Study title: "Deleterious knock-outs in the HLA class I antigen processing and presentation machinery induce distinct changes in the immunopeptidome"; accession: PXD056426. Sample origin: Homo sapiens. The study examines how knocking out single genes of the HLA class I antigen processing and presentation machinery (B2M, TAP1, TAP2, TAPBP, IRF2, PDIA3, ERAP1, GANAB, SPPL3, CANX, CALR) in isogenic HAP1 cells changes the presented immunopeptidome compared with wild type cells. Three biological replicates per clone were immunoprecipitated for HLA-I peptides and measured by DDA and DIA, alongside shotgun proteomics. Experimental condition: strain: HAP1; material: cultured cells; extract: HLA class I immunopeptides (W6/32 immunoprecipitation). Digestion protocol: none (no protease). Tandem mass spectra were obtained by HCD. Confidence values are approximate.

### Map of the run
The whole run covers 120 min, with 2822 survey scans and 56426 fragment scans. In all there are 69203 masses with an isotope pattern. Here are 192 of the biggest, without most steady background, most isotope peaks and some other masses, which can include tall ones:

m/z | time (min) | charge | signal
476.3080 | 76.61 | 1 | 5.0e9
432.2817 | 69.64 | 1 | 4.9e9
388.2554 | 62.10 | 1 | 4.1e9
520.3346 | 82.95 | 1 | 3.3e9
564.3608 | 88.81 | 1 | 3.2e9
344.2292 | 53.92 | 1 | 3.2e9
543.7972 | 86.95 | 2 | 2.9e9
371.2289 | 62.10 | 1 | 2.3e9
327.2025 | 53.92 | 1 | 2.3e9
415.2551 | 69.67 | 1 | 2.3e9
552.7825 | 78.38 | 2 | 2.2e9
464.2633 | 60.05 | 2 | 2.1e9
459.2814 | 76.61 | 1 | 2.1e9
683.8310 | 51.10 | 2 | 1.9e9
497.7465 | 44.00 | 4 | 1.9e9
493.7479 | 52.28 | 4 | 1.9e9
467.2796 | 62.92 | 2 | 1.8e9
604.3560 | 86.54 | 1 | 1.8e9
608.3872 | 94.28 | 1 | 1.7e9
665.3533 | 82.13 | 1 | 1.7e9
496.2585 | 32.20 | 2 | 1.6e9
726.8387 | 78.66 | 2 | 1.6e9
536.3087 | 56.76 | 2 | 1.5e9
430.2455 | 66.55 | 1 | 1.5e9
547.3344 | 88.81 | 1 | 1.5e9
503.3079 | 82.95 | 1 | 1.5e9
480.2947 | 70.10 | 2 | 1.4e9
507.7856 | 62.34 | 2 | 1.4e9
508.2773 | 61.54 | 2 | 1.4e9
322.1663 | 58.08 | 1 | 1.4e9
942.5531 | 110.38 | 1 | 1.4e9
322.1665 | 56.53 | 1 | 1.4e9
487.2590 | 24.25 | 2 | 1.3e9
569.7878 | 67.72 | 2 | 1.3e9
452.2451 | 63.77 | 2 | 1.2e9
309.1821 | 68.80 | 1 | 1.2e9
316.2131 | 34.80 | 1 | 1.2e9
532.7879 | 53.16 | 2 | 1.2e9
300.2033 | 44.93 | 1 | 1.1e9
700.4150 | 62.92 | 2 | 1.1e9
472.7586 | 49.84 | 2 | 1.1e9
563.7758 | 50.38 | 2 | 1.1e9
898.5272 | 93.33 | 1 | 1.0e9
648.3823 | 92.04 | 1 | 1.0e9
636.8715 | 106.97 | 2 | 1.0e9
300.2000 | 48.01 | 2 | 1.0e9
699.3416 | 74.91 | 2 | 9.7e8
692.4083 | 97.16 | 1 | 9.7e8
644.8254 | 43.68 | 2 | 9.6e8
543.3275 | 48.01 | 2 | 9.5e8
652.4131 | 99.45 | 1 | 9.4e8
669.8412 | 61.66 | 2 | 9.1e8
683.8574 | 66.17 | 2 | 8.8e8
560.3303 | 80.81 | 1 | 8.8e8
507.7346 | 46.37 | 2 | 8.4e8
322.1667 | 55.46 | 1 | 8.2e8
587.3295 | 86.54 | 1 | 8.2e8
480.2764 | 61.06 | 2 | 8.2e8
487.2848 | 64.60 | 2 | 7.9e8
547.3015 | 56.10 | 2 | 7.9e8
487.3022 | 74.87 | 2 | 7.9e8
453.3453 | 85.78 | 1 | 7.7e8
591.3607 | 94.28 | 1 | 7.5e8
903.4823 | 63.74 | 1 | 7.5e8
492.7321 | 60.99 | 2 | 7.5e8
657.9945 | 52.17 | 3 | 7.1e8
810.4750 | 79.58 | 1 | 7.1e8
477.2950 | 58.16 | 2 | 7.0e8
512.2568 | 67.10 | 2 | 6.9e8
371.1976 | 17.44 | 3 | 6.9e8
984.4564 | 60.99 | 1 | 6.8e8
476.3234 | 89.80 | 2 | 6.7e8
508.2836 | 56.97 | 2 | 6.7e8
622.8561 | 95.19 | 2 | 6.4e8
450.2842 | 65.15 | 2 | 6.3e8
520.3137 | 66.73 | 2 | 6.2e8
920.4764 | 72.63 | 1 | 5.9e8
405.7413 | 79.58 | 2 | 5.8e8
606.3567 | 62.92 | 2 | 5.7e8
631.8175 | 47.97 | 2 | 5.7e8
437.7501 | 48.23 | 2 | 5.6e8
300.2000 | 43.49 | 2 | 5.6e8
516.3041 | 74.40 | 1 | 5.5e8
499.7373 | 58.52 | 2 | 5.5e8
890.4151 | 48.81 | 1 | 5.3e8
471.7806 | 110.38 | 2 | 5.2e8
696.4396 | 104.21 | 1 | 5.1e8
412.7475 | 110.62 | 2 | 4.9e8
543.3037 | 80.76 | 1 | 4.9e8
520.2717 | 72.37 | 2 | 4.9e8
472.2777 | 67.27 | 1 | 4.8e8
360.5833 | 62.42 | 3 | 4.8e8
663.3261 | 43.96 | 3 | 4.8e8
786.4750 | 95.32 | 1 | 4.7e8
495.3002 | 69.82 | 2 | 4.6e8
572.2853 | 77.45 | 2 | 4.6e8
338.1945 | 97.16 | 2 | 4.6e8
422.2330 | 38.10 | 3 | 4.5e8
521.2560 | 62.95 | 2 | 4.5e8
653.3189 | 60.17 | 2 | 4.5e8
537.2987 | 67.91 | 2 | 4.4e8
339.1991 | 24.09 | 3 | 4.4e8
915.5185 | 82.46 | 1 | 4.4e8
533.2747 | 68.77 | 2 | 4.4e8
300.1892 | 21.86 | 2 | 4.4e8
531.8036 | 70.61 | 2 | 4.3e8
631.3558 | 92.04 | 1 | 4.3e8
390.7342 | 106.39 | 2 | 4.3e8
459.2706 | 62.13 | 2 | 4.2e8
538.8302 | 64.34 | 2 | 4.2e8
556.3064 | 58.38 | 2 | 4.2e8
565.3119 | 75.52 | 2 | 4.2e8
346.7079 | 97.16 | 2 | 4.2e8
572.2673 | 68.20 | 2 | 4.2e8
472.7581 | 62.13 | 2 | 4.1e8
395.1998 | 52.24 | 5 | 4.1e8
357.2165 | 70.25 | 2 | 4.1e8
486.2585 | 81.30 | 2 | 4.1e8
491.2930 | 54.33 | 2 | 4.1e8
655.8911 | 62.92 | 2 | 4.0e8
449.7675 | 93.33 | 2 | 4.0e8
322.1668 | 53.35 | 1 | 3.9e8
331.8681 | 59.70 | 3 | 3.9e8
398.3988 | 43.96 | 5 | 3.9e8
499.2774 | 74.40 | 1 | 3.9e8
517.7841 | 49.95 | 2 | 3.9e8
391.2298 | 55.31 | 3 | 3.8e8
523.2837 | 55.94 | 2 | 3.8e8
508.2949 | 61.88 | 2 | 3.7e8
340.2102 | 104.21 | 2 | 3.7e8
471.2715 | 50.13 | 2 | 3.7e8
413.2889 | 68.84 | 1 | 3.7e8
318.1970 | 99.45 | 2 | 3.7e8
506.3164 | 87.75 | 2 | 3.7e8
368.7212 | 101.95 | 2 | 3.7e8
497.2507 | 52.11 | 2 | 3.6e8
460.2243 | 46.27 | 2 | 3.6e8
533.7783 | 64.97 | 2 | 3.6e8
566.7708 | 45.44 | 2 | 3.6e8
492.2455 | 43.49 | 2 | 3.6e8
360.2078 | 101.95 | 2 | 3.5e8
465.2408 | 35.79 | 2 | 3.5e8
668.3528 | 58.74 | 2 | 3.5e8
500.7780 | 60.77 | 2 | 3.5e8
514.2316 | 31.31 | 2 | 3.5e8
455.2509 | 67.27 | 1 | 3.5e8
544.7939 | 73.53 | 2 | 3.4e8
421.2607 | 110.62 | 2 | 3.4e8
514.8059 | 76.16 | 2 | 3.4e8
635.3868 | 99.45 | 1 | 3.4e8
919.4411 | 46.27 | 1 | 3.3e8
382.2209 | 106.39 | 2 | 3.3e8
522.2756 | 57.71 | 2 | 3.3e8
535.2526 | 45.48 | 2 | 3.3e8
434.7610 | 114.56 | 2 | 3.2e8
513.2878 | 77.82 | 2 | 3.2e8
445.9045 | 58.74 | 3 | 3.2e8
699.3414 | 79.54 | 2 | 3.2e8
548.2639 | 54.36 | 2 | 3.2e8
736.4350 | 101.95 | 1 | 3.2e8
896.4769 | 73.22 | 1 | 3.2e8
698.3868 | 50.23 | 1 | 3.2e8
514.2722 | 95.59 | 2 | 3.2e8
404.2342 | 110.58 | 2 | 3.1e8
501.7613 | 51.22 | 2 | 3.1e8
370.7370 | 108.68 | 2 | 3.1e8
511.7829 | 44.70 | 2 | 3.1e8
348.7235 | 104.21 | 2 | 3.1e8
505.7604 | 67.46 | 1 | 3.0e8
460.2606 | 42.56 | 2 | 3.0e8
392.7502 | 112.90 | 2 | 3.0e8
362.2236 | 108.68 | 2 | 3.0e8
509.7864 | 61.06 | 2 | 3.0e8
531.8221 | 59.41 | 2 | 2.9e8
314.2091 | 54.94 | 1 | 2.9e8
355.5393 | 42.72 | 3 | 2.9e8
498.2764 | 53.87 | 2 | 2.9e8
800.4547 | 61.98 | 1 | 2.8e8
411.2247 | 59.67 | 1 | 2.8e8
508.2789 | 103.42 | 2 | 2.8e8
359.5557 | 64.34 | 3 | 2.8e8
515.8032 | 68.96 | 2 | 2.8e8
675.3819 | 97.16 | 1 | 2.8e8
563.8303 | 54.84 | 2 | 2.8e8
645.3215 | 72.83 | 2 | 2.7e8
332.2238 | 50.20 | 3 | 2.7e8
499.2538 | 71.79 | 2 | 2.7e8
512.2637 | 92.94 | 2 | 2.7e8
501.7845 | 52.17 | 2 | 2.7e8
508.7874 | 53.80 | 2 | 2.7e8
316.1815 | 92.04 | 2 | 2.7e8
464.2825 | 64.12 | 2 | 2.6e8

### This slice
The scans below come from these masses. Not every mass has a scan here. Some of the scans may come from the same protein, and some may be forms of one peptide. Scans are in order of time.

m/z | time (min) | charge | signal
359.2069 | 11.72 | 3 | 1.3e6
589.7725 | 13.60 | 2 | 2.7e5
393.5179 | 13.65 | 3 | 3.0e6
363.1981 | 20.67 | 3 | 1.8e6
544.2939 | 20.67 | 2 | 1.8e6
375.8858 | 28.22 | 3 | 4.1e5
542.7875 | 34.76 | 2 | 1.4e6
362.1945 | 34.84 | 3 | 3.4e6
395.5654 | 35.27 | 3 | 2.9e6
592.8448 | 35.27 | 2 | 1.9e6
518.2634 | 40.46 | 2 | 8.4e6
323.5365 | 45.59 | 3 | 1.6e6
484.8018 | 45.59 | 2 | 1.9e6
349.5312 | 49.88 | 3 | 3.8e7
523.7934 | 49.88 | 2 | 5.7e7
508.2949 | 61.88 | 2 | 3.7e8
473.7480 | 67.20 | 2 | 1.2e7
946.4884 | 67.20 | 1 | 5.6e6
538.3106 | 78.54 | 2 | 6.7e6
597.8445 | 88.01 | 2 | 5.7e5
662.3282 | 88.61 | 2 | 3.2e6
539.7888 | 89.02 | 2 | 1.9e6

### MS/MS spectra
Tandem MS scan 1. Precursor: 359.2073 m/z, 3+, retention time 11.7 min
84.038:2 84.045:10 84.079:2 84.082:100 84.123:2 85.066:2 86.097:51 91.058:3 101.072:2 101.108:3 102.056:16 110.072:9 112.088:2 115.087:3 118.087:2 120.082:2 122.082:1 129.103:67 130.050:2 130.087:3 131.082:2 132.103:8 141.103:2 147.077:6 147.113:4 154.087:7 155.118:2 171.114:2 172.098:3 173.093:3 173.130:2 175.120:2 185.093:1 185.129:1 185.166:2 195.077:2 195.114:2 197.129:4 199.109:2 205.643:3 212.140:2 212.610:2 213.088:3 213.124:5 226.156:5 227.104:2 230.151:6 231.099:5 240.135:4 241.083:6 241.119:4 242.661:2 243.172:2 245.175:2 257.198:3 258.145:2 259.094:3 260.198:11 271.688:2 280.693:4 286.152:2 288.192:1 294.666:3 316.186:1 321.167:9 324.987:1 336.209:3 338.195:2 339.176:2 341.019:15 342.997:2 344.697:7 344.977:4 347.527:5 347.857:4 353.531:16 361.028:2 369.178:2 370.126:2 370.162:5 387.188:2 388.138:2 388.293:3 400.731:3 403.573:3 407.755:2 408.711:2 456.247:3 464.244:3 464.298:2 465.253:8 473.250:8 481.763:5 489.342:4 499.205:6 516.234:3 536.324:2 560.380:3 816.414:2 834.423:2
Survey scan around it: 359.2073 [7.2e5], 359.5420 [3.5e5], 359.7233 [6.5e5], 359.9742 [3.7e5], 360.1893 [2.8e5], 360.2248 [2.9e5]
Peptide: KEEEATKKL 0.99
From: HAUS augmin-like complex subunit 3 (HAUS3, Q68CZ6)
Peak labels:
immonium K-17	84.082
immonium L/I	86.097
immonium E	102.056
p-17^3	353.531
y2	260.198
immonium E-18	84.045
y1	132.103
y8-18^2	465.253
a2	230.151
b4-17	499.205
b3-17	370.162
y5^2	280.693
b2-17	241.119
y4	489.342
b2-18	240.135
y3	388.293
b8-17^2	464.244
y6-18^2	336.209
b4	516.234
a1	101.108
y7-18^2	400.731
y5	560.380
b3	387.188
y4^2	245.175
EEE-18 internal	370.126
y2-17	243.172
b7	816.414
b2	258.145
b7^2	408.711
y5-18^2	271.688
EEE internal	388.138
b3-18	369.178
b3-18^2	185.093

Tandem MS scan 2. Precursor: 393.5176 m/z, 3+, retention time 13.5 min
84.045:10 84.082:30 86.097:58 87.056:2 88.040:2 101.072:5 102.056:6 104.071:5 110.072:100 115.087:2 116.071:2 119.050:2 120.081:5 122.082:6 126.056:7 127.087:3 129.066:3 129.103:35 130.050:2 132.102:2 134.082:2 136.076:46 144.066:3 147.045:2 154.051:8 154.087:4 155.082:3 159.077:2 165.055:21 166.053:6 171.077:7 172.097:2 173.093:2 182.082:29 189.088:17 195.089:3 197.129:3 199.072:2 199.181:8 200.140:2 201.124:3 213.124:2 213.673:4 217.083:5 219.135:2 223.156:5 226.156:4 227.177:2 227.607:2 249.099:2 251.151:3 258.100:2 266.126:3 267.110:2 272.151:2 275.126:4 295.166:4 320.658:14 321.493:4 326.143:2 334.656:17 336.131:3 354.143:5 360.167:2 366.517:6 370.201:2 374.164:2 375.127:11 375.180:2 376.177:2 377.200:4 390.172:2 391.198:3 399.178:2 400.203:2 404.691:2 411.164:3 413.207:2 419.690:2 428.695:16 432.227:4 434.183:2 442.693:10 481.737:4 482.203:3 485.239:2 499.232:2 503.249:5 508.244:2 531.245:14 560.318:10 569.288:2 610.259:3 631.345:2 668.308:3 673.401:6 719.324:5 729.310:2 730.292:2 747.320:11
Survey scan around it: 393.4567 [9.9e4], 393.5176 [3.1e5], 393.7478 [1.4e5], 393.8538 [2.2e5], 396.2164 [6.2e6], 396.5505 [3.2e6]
Peptide: SEHGAQHHIY 0.99
From: Transcriptional enhancer factor TEF-3 (TEAD4, Q15561) (or a close relative)
Peak labels:
immonium H	110.072
immonium L/I	86.097
immonium Y	136.076
y1	182.082
a2	189.088
b7	747.320
immonium E-18	84.045
b8^2	442.693
immonium E	102.056
immonium Q	101.072
b2	217.083
b3	354.143
a7	719.324
HI-28 internal	223.156
HH internal	275.126
y8^2	481.737
y2	295.166
y8^3	321.493
y3	432.227
b6	610.259
HI internal	251.151
HG internal	195.089
b5	482.203
QH internal	266.126
GA internal	129.066
b4	411.164
b3-18	336.131
y7^2	413.207
b9^2	499.232
EH internal	267.110
a3	326.143
b7-18	729.310
y4	569.288
b7-17	730.292
b7^2	374.164
b2-18	199.072
b8-17^2	434.183
EH-18 internal	249.099
y6-17^2	376.177
y7-17^2	404.691

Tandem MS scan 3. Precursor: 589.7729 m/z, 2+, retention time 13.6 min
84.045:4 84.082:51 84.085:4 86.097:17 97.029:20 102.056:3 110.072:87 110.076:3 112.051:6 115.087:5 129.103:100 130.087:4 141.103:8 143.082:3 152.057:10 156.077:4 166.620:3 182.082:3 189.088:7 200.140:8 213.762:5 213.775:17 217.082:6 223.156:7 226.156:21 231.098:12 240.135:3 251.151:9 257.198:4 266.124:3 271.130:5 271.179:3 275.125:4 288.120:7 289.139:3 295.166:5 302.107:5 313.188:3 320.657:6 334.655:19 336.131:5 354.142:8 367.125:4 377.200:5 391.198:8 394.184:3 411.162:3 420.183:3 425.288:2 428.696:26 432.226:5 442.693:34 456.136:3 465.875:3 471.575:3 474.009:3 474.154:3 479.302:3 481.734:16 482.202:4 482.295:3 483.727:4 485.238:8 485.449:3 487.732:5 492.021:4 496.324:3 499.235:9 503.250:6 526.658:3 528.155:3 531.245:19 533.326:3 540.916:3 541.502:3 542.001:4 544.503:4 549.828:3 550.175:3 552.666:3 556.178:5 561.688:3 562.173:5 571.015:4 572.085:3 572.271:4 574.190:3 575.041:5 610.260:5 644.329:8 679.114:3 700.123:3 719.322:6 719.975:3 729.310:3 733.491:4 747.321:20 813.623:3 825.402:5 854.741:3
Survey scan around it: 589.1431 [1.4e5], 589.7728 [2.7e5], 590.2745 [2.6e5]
The same neutral mass as scan 2, in a different charge state and at about the same time. The peaks in common include scan 2's b6, b7, b8^2, b9^2, y1, y2, y3 and y8^2.
Peptide: SEHGAQHHIY 0.99
From: Transcriptional enhancer factor TEF-3 (TEAD4, Q15561) (or a close relative)
Peak labels:
immonium H	110.072
b8^2	442.693
b7	747.321
immonium L/I	86.097
y8^2	481.734
b9^2	499.235
b3	354.142
a2	189.088
a7	719.322
b2	217.082
b3-18	336.131
y2	295.166
y7	825.402
y3	432.226
b6	610.260
immonium E-18	84.045
b5	482.202
b7-18	729.310
b4	411.162
y1	182.082
HGA internal	266.124
immonium E	102.056
HGAQ internal	394.184

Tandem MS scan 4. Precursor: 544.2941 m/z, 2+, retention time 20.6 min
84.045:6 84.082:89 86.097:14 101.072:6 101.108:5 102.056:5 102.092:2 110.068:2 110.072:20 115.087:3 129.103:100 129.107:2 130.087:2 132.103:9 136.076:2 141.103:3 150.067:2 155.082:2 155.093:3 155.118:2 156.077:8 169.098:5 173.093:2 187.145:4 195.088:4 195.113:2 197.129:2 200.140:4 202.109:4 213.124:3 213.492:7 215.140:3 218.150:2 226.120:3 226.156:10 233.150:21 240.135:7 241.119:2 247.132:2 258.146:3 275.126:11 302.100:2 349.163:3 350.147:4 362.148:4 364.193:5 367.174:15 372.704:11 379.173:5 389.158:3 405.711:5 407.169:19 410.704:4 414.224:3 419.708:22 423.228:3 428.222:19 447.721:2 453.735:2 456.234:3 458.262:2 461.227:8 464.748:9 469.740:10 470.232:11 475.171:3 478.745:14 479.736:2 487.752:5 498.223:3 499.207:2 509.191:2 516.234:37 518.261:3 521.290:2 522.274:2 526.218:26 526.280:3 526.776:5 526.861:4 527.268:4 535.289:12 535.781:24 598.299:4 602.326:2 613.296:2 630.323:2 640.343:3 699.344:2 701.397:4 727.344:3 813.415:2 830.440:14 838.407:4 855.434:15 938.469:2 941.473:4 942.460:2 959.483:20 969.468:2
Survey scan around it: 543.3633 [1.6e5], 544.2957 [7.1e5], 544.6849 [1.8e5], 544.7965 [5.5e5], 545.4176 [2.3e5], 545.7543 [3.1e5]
Peptide: KEERSPQTL 0.99
From: Symplekin (SYMPK, Q92797)
Peak labels:
immonium K-17	84.082
p-17^2	535.781
b7-17^2	419.708
y2	233.150
y8	959.483
b7^2	428.222
b7	855.434
b8^2	478.745
y7	830.440
immonium L/I	86.097
p-18^2	535.289
b8-17^2	470.232
b8-18^2	469.740
y1	132.103
b2-18	240.135
immonium E-18	84.045
immonium Q	101.072
a1	101.108
b6^2	364.193
immonium E	102.056
b7-17	838.407
y6	701.397
y8-18	941.473
y2-18	215.140
b2	258.146
y8-17	942.460
b5	630.323
b2-17	241.119
y4	458.262
y7-17	813.415
b5-17	613.296
b8-18	938.469
a5	602.326

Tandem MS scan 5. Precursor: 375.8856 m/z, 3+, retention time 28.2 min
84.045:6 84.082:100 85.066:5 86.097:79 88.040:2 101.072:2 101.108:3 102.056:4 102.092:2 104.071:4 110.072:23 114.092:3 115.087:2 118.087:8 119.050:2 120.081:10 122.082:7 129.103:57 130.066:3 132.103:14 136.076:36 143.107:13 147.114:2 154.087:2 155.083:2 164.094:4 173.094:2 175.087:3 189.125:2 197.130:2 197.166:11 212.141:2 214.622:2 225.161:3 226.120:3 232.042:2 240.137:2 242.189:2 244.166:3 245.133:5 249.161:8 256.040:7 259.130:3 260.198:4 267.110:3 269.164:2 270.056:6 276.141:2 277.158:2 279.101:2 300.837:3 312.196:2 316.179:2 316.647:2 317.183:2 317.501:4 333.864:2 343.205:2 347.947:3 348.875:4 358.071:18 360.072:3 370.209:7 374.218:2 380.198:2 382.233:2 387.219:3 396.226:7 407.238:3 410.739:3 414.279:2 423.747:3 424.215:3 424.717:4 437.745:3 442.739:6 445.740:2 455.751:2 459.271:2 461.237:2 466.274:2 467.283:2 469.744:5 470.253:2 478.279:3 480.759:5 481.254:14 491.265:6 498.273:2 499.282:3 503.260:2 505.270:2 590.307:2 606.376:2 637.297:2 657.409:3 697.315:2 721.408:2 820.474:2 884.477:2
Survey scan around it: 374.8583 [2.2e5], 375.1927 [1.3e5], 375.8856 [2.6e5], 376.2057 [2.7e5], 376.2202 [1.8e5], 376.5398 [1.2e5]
Peptide: KIYDKAM[Oxidation]KL 0.99
From: Disks large homolog 3 (DLG3, Q92796)
Peak labels:
immonium K-17	84.082
immonium L/I	86.097
immonium Y	136.076
y1	132.103
p-17^3	370.209
y7^2	442.739
b7-18^2	424.717
y2	260.198
b2-17	225.161
y3	407.238
a1	101.108
y7-64^2	410.739
y1-18	114.092
y8^2	499.282
y4	478.279
y6	721.408
y8-64^2	467.283
b2	242.189
immonium D	88.040
y7	884.477
y5	606.376
y7-64	820.474
y4-17	461.237
b4-17	503.260
y4-64	414.279
b5-17^2	316.179

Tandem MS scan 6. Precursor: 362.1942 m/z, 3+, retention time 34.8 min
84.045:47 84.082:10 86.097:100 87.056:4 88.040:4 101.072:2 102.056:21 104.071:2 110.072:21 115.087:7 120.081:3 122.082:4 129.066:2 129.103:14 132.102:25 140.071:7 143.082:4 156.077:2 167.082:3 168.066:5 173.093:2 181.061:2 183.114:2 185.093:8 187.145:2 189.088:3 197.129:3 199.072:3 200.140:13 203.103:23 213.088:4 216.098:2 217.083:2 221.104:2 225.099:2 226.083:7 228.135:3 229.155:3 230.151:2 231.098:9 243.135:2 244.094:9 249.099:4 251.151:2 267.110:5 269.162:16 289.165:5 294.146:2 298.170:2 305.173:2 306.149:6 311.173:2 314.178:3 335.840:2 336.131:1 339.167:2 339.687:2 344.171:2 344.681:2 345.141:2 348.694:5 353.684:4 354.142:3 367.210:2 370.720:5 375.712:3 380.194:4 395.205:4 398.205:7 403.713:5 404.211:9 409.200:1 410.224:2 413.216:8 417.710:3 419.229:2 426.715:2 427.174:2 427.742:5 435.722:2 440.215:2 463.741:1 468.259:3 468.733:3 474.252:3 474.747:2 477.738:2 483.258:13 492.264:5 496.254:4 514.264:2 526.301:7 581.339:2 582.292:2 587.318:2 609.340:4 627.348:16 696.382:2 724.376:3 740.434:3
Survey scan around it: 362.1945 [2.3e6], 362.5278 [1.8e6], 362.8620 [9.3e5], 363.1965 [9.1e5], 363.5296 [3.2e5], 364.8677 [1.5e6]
Peptide: TENLTKEHL 0.99
From: Desmoplakin (DSP, P15924)
Peak labels:
immonium L/I	86.097
immonium E-18	84.045
y1	132.102
a2	203.103
immonium E	102.056
immonium H	110.072
y5	627.348
y2	269.162
y8-18^2	483.258
NL-28 internal	200.140
immonium K-17	84.082
EN internal	244.094
b2	231.098
EN-18 internal	226.083
y4	526.301
y3	398.205
y7^2	427.742
y8^2	492.264
y6^2	370.720
EH internal	267.110
KEH internal	395.205
TKEH internal	496.254
immonium N	87.056
b2-18	213.088
y5-18	609.340
y3-18	380.194
EH-18 internal	249.099
y6	740.434
NL internal	228.135
y5^2	314.178
b3	345.141
TK internal	230.151
EN-28 internal	216.098
y7-17^2	419.229
b4-18	440.215
y2-18	251.151
y5-18^2	305.173

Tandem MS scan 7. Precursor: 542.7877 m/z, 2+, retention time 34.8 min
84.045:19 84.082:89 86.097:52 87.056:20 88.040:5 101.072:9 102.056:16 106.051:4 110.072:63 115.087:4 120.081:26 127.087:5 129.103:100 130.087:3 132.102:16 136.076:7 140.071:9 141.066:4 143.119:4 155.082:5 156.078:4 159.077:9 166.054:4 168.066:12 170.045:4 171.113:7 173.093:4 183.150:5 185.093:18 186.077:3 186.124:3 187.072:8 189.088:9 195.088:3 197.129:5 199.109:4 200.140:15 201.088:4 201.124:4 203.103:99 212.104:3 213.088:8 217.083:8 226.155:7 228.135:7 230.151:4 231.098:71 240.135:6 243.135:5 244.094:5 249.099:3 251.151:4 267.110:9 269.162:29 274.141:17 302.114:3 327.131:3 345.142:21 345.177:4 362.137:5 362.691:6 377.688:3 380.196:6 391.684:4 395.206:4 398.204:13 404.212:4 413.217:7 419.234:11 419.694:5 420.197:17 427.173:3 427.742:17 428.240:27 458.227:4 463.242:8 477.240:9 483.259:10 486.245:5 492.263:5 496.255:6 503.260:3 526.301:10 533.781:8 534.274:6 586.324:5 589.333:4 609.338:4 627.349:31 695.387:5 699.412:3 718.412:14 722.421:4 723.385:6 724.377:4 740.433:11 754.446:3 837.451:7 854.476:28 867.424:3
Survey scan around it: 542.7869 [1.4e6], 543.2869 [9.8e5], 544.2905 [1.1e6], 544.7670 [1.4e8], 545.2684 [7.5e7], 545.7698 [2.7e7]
Same neutral mass as scan 6, in a different charge state and at about the same time. Recurring here: that scan's y1, y2, y3, y4, y5, y6, y7^2 and y8^2.
Peptide: TENLTKEHL 0.99
From: Desmoplakin (DSP, P15924)
Peak labels:
a2	203.103
immonium K-17	84.082
b2	231.098
immonium H	110.072
immonium L/I	86.097
y5	627.349
y2	269.162
y7	854.476
b3	345.142
immonium N	87.056
immonium E-18	84.045
y7^2	427.742
immonium E	102.056
y1	132.102
NL-28 internal	200.140
y3	398.204
y6	740.433
y4	526.301
y8-18^2	483.259
b8^2	477.240
EH internal	267.110
p-18^2	533.781
b2-18	213.088
NL internal	228.135
y7-17	837.451
TKEH internal	496.255
y3-18	380.196
p-17^2	534.274
y8^2	492.263
EN internal	244.094
b4	458.227
y2-18	251.151
y6-18	722.421
y5-18	609.338
TK internal	230.151
KEH internal	395.206
b3-18	327.131
EH-18 internal	249.099

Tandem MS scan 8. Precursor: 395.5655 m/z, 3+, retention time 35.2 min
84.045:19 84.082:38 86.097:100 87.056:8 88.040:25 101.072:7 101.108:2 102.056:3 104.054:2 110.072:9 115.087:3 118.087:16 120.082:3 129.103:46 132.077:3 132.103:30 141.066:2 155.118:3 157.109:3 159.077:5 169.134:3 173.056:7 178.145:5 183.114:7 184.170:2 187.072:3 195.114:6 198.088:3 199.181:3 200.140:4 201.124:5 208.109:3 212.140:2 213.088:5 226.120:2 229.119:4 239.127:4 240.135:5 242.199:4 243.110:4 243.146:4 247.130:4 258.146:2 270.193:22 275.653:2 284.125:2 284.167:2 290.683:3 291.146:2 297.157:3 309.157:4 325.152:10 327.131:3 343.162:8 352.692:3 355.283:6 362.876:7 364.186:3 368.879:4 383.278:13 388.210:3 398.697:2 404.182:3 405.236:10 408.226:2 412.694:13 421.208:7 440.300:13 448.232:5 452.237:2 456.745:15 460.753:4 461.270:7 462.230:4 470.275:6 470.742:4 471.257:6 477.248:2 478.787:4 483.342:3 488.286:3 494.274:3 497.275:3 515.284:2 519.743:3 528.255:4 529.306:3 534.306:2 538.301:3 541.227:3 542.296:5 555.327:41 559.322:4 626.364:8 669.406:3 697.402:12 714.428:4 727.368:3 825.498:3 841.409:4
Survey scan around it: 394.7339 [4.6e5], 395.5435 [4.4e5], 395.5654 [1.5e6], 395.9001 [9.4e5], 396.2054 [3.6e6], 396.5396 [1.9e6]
Peptide: RLIGDAAKNQV 0.99
From: Heat shock cognate 71 kDa protein (HSPA8, P11142) (or a close relative)
Peak labels:
immonium L/I	86.097
b5	555.327
immonium K-17	84.082
immonium D	88.040
b2	270.193
immonium Q-17	84.045
y1	118.087
b4	440.300
b3	383.278
b7	697.402
immonium N	87.056
y3-17	343.162
b6	626.364
immonium Q	101.072
b9-18^2	461.270
b9^2	470.275
a3	355.283
y4-17	471.257
y5-17	542.296
y2-17	229.119
a2	242.199
y5	559.322
y4	488.286
a7	669.406
b8	825.498
b5-17	538.301
b4-17^2	212.140
immonium K	101.108
b10^2	534.306

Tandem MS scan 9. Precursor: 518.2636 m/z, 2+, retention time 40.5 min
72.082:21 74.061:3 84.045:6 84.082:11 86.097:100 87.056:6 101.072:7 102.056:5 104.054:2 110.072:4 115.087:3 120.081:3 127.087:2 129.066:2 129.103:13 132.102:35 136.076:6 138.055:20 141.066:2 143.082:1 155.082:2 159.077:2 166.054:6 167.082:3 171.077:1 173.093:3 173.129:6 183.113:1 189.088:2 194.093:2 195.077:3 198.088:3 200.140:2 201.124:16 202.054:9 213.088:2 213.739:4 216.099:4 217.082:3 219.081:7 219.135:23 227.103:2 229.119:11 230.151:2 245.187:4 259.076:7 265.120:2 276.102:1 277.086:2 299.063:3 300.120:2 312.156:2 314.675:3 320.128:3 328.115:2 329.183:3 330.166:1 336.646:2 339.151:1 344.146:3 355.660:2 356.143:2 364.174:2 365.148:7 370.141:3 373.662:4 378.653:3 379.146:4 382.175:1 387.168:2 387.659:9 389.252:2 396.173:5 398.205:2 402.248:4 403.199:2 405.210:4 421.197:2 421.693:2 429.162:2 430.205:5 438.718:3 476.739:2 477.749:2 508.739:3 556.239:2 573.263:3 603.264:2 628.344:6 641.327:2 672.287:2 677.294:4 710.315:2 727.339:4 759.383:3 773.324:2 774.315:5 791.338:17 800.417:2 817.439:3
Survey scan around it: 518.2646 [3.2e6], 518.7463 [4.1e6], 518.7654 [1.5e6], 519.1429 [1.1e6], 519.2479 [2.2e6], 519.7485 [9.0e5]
Peptide: AM[Oxidation]TKDNNLL 0.80
From: Heat shock cognate 71 kDa protein (HSPA8, P11142) (or a close relative), if the peptide is right
Peak labels:
immonium L/I	86.097
y1	132.102
b7	791.338
immonium K-17	84.082
b7-17^2	387.659
b2	219.081
immonium N	87.056
b7^2	396.173
b7-17	774.315
y2	245.187
b6	677.294
b7-64	727.339
immonium T	74.061
y7	817.439
b3	320.128
immonium M	104.054
b7-18	773.324
b2-64	155.082
b7-18^2	387.168
y7-17	800.417
b6^2	339.151

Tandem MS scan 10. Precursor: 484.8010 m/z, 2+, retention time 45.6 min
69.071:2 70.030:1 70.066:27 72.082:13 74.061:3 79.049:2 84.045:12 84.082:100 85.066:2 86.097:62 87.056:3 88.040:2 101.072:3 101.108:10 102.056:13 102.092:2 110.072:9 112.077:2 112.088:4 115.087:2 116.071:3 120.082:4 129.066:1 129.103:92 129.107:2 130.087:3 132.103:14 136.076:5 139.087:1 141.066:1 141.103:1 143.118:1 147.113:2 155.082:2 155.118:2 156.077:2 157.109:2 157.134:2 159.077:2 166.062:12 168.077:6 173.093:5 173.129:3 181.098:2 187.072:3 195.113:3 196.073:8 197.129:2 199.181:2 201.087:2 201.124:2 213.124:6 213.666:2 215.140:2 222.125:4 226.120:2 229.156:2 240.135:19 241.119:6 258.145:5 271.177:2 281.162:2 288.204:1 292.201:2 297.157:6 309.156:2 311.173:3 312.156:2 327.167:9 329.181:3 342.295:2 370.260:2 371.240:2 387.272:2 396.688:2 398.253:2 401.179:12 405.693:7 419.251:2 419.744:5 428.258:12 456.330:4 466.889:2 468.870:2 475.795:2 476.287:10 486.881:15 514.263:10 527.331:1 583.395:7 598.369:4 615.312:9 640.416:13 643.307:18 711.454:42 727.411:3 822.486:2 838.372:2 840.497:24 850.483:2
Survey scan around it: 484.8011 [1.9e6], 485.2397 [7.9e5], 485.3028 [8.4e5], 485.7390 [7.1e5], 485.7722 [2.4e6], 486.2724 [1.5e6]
Peptide: KEAGPVVRL 0.99
From: Disks large homolog 3 (DLG3, Q92796)
Peak labels:
immonium K-17	84.082
immonium L/I	86.097
y7	711.454
immonium P	70.066
y8	840.497
b2-18	240.135
y1	132.103
immonium E	102.056
immonium V	72.082
y6	640.416
immonium E-18	84.045
p-17^2	476.287
a1	101.108
y5	583.395
b2-17	241.119
b2	258.145
immonium R-17	112.088
b3	329.181
b3-18	311.173
y5^2	292.201
b8^2	419.251
p-18^2	475.795
b3-17	312.156
y8-18	822.486
AGP internal	226.120
y3	387.272
y2-17	271.177
y2	288.204

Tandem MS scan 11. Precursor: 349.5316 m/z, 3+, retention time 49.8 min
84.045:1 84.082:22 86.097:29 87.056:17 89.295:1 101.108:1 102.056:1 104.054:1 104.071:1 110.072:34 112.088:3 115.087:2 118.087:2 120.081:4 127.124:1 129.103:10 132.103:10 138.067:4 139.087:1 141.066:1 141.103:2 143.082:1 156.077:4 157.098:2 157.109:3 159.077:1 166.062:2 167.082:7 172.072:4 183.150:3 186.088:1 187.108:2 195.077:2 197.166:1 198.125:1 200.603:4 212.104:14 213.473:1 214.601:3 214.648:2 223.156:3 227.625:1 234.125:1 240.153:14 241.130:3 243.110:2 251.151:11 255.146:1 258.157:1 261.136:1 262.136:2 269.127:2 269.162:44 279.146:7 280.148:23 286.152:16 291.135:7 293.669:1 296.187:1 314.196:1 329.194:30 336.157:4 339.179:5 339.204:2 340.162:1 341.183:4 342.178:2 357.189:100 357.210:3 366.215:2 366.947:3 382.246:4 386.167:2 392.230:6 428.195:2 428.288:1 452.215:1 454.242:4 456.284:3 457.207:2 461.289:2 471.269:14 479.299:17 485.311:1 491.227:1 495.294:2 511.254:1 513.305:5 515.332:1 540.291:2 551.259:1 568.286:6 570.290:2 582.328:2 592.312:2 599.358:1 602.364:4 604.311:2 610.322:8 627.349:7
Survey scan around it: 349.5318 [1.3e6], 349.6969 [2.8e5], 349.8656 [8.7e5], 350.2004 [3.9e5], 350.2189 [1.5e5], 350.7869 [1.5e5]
Peptide: REAPNPIHL 0.99
From: Eukaryotic translation initiation factor 3 subunit F (EIF3F, O00303)
Peak labels:
b3	357.189
y2	269.162
immonium H	110.072
a3	329.194
immonium L/I	86.097
immonium N	87.056
y4	479.299
b2	286.152
y4^2	240.153
PN internal	212.104
y2-18	251.151
y1	132.103
b5	568.286
b3-18	339.179
y3	382.246
b4	454.242
immonium R-17	112.088
b2-17	269.127
y4-18	461.289
a5	540.291
a2	258.157
b3-17	340.162
immonium E	102.056
b5-17	551.259
immonium E-18	84.045
b4^2	227.625

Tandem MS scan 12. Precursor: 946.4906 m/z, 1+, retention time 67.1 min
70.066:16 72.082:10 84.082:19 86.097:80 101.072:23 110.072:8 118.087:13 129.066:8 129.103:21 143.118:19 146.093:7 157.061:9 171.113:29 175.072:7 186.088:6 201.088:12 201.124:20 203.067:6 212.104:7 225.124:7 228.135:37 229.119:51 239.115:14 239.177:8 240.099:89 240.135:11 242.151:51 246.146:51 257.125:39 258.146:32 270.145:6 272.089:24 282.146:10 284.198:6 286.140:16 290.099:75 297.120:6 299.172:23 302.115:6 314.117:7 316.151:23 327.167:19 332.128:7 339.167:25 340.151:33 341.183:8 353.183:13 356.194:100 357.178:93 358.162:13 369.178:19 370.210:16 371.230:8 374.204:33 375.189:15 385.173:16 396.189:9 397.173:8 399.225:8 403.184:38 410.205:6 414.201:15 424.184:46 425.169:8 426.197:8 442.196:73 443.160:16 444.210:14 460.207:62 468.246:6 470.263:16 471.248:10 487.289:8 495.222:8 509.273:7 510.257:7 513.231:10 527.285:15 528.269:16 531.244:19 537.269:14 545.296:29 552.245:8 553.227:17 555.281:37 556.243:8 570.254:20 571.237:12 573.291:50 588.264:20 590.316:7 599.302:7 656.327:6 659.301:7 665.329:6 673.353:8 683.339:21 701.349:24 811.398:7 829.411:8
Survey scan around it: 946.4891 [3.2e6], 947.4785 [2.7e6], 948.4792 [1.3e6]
Peptide: GLSSDLQQV 0.95
From: Eukaryotic translation initiation factor 3 subunit F (EIF3F, O00303)
Peak labels:
y3-18	356.194
DLQ internal	357.178
immonium L/I	86.097
SSD internal	290.099
b5-18	442.196
b5	460.207
y2	246.146
b6	573.291
LSSD internal	403.184
y2-18	228.135
b6-18	555.281
y3	374.204
b3	258.146
a6	545.296
b2	171.113
SSD-18 internal	272.089
b7	701.349
immonium Q	101.072
SDL internal	316.151
b7-18	683.339
b4-18	327.167
a2	143.118
LQQ internal	370.210
y4-17	470.263
SDLQ internal	444.210
y1	118.087
immonium V	72.082
a7	673.353
y4	487.289
b8	829.411
b8-18	811.398

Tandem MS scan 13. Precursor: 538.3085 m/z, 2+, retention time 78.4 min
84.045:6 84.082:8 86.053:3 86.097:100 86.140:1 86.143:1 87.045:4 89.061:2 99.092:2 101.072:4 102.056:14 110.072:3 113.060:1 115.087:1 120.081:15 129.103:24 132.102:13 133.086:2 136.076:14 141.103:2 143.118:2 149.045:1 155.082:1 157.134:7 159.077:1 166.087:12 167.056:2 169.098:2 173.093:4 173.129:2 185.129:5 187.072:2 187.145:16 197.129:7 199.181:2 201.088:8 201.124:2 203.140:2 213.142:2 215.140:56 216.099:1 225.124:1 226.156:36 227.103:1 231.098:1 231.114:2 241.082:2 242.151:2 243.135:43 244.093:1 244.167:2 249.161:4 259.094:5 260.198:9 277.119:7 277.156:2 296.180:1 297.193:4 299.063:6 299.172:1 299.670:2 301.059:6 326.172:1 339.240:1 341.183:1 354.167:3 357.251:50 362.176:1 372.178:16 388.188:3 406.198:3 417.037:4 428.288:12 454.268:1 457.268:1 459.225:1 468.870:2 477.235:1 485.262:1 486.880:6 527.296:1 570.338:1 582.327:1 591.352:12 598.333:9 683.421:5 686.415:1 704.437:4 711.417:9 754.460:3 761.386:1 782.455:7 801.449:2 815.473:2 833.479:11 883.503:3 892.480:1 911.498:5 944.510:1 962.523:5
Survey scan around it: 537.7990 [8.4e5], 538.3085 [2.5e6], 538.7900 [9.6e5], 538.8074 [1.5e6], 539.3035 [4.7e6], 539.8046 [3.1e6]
Peptide: LEEIYAPKL 0.99
From: G1/S-specific cyclin-E2 (CCNE2, O96020)
Peak labels:
immonium L/I	86.097
a2	215.140
y3	357.251
b2	243.135
PK internal	226.156
b3	372.178
immonium E	102.056
immonium Y	136.076
y1	132.102
y4	428.288
y5	591.352
y7	833.479
y2	260.198
immonium K-17	84.082
immonium E-18	84.045
EE internal	259.094
y8	962.523
y6	704.437
APK internal	297.193
IY-28 internal	249.161
EIY internal	406.198
EIY-18 internal	388.188
b3-18	354.167
AP internal	169.098
y7-18	815.473
IY internal	277.156
EE-18 internal	241.082
AP-28 internal	141.103
b8	944.510
y3-18	339.240
b2-18	225.124
b4	485.262
EIYA internal	477.235
EE-28 internal	231.098
y5^2	296.180
a4	457.268

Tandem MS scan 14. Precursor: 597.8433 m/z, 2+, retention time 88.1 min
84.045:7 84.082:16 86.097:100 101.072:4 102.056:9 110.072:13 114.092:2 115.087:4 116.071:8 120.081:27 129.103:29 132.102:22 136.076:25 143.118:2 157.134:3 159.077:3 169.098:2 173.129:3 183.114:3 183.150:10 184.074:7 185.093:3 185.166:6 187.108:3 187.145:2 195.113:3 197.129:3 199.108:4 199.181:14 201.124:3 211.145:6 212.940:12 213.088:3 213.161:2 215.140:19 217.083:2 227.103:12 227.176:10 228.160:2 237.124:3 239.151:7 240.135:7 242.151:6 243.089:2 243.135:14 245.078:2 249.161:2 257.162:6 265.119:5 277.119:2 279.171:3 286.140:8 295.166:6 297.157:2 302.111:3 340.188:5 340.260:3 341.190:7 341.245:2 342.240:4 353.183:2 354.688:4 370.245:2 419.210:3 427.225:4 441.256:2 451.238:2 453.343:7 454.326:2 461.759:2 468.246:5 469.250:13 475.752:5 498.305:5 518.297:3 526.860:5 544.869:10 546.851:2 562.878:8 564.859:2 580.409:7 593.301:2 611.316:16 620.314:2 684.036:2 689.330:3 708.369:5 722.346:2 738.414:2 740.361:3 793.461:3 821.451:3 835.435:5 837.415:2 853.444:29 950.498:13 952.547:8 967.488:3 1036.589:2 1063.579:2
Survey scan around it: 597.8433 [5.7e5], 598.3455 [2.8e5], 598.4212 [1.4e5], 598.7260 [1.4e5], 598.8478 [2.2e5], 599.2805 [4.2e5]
Peptide: IEPRELDPIL 0.98
From: Conserved oligomeric Golgi complex subunit 4 (COG4, Q9H9E3)
Peak labels:
immonium L/I	86.097
b7	853.444
y1	132.102
a2	215.140
PRELD internal	611.316
b2	243.135
b8	950.498
y2-18	227.176
immonium E	102.056
y8	952.547
immonium E-18	84.045
b3	340.188
b7-18	835.435
b8^2	475.752
PRELDP internal	708.369
y3	342.240
b7^2	427.225
b6	738.414
b9	1063.579
y1-18	114.092

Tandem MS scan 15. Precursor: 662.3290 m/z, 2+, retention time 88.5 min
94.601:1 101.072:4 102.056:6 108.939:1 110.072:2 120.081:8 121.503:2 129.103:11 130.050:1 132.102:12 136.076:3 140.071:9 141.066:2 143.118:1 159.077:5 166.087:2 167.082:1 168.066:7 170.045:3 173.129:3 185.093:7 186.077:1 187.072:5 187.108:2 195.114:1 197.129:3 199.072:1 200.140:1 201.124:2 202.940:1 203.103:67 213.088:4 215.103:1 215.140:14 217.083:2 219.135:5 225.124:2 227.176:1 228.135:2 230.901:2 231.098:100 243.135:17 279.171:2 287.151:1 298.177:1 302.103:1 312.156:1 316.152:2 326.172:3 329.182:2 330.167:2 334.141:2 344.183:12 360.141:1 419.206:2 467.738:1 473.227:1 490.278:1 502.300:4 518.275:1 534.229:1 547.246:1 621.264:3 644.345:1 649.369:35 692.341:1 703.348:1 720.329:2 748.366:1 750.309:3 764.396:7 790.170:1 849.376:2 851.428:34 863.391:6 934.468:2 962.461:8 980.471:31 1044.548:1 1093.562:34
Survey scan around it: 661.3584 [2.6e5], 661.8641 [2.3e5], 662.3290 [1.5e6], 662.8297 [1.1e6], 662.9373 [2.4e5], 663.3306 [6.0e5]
Peptide: TELESDFRDVL 0.99
From: Conserved oligomeric Golgi complex subunit 4 (COG4, Q9H9E3)
Peak labels:
b2	231.098
a2	203.103
y5	649.369
y7	851.428
y9	1093.562
y8	980.471
EL internal	243.135
EL-28 internal	215.140
y1	132.102
b3	344.183
y8-18	962.461
immonium F	120.081
y6	764.396
immonium E	102.056
y4	502.300
b2-18	213.088
b3-18	326.172
DV-28 internal	187.108
EL-18 internal	225.124
ES internal	217.083
DFR internal	419.206
LES internal	330.167
b4	473.227
FRDV internal	518.275
b9^2	547.246
LES-18 internal	312.156
DV internal	215.103
ES-18 internal	199.072
DFRD internal	534.229

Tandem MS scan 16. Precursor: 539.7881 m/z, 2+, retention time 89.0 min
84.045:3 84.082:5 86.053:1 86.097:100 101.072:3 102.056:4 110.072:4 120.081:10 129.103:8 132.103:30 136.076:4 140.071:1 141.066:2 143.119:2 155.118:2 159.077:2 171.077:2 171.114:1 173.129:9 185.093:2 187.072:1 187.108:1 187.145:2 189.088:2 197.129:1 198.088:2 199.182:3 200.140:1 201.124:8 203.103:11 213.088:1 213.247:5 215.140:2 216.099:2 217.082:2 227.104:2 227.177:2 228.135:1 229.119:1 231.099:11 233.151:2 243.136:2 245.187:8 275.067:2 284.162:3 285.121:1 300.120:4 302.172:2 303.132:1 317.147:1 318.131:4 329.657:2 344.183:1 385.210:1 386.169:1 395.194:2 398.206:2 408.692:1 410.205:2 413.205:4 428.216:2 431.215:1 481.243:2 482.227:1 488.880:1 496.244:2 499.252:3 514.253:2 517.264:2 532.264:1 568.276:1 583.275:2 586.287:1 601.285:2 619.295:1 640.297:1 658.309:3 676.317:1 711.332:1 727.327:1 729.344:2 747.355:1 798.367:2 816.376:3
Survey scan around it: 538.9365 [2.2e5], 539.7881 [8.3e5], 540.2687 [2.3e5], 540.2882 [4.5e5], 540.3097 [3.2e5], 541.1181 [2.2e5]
Peptide: TESLTSGASLL 0.99
From: Nuclear factor NF-kappa-B p105 subunit (NFKB1, P19838)
Peak labels:
immonium L/I	86.097
y1	132.103
b2	231.099
a2	203.103
SL-28 internal	173.129
SL internal	201.124
y2	245.187
immonium E	102.056
b3-18	300.120
b3	318.131
b4-18	413.205
immonium E-18	84.045
b9-18	816.376
b7-18	658.309
SLT-18 internal	284.162
SGA-18 internal	198.088
b8-18	729.344
AS-18 internal	141.066
b6-18	601.285
ES internal	217.082
b5-18	514.253
TS internal	189.088
SGA internal	216.099
LT internal	215.140
LT-28 internal	187.145
AS internal	159.077
TS-18 internal	171.077
SLT internal	302.172
y2-18	227.177
LT-18 internal	197.129
b5	532.264
b2-18	213.088
b8	747.355
b6	619.295
b7	676.317
TSGA internal	317.147
b4	431.215
SGAS internal	303.132

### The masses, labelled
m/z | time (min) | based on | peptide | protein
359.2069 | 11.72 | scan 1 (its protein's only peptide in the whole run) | KEEEATKKL | HAUS3 (rests on one peptide)
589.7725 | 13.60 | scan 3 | SEHGAQHHIY | TEAD4 (or a close relative)
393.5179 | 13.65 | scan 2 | SEHGAQHHIY | TEAD4 (or a close relative)
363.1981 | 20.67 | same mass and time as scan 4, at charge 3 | KEERSPQTL | SYMPK
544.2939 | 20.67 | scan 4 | KEERSPQTL | SYMPK
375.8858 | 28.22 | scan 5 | KIYDKAM[Oxidation]KL | DLG3
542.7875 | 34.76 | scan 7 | TENLTKEHL | DSP
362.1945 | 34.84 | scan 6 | TENLTKEHL | DSP
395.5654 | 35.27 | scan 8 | RLIGDAAKNQV | HSPA8 (or a close relative)
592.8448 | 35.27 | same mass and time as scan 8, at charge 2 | RLIGDAAKNQV | HSPA8 (or a close relative)
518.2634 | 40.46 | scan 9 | AM[Oxidation]TKDNNLL (uncertain) | HSPA8 (or a close relative), if the peptide is right
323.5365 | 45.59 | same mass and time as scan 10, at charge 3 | KEAGPVVRL | DLG3
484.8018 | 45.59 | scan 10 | KEAGPVVRL | DLG3
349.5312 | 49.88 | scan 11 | REAPNPIHL | EIF3F
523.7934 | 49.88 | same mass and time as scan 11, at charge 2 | REAPNPIHL | EIF3F
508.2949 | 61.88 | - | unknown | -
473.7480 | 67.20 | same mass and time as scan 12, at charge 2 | GLSSDLQQV | EIF3F
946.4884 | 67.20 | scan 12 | GLSSDLQQV | EIF3F
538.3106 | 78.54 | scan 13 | LEEIYAPKL | CCNE2
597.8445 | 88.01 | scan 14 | IEPRELDPIL | COG4
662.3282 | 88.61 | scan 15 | TELESDFRDVL | COG4
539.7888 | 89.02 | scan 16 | TESLTSGASLL | NFKB1

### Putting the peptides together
- Scans 5 and 10: 2 peptides of Disks large homolog 3 (DLG3, Q92796). These scans cover residues 204-212 and 765-773 of its 817 residues.
- Scans 11 and 12: 2 peptides of Eukaryotic translation initiation factor 3 subunit F (EIF3F, O00303). These scans cover residues 192-200 and 264-272 of its 357 residues.
- Scans 14 and 15: 2 peptides of Conserved oligomeric Golgi complex subunit 4 (COG4, Q9H9E3). These scans cover residues 347-356 and 483-493 of its 785 residues.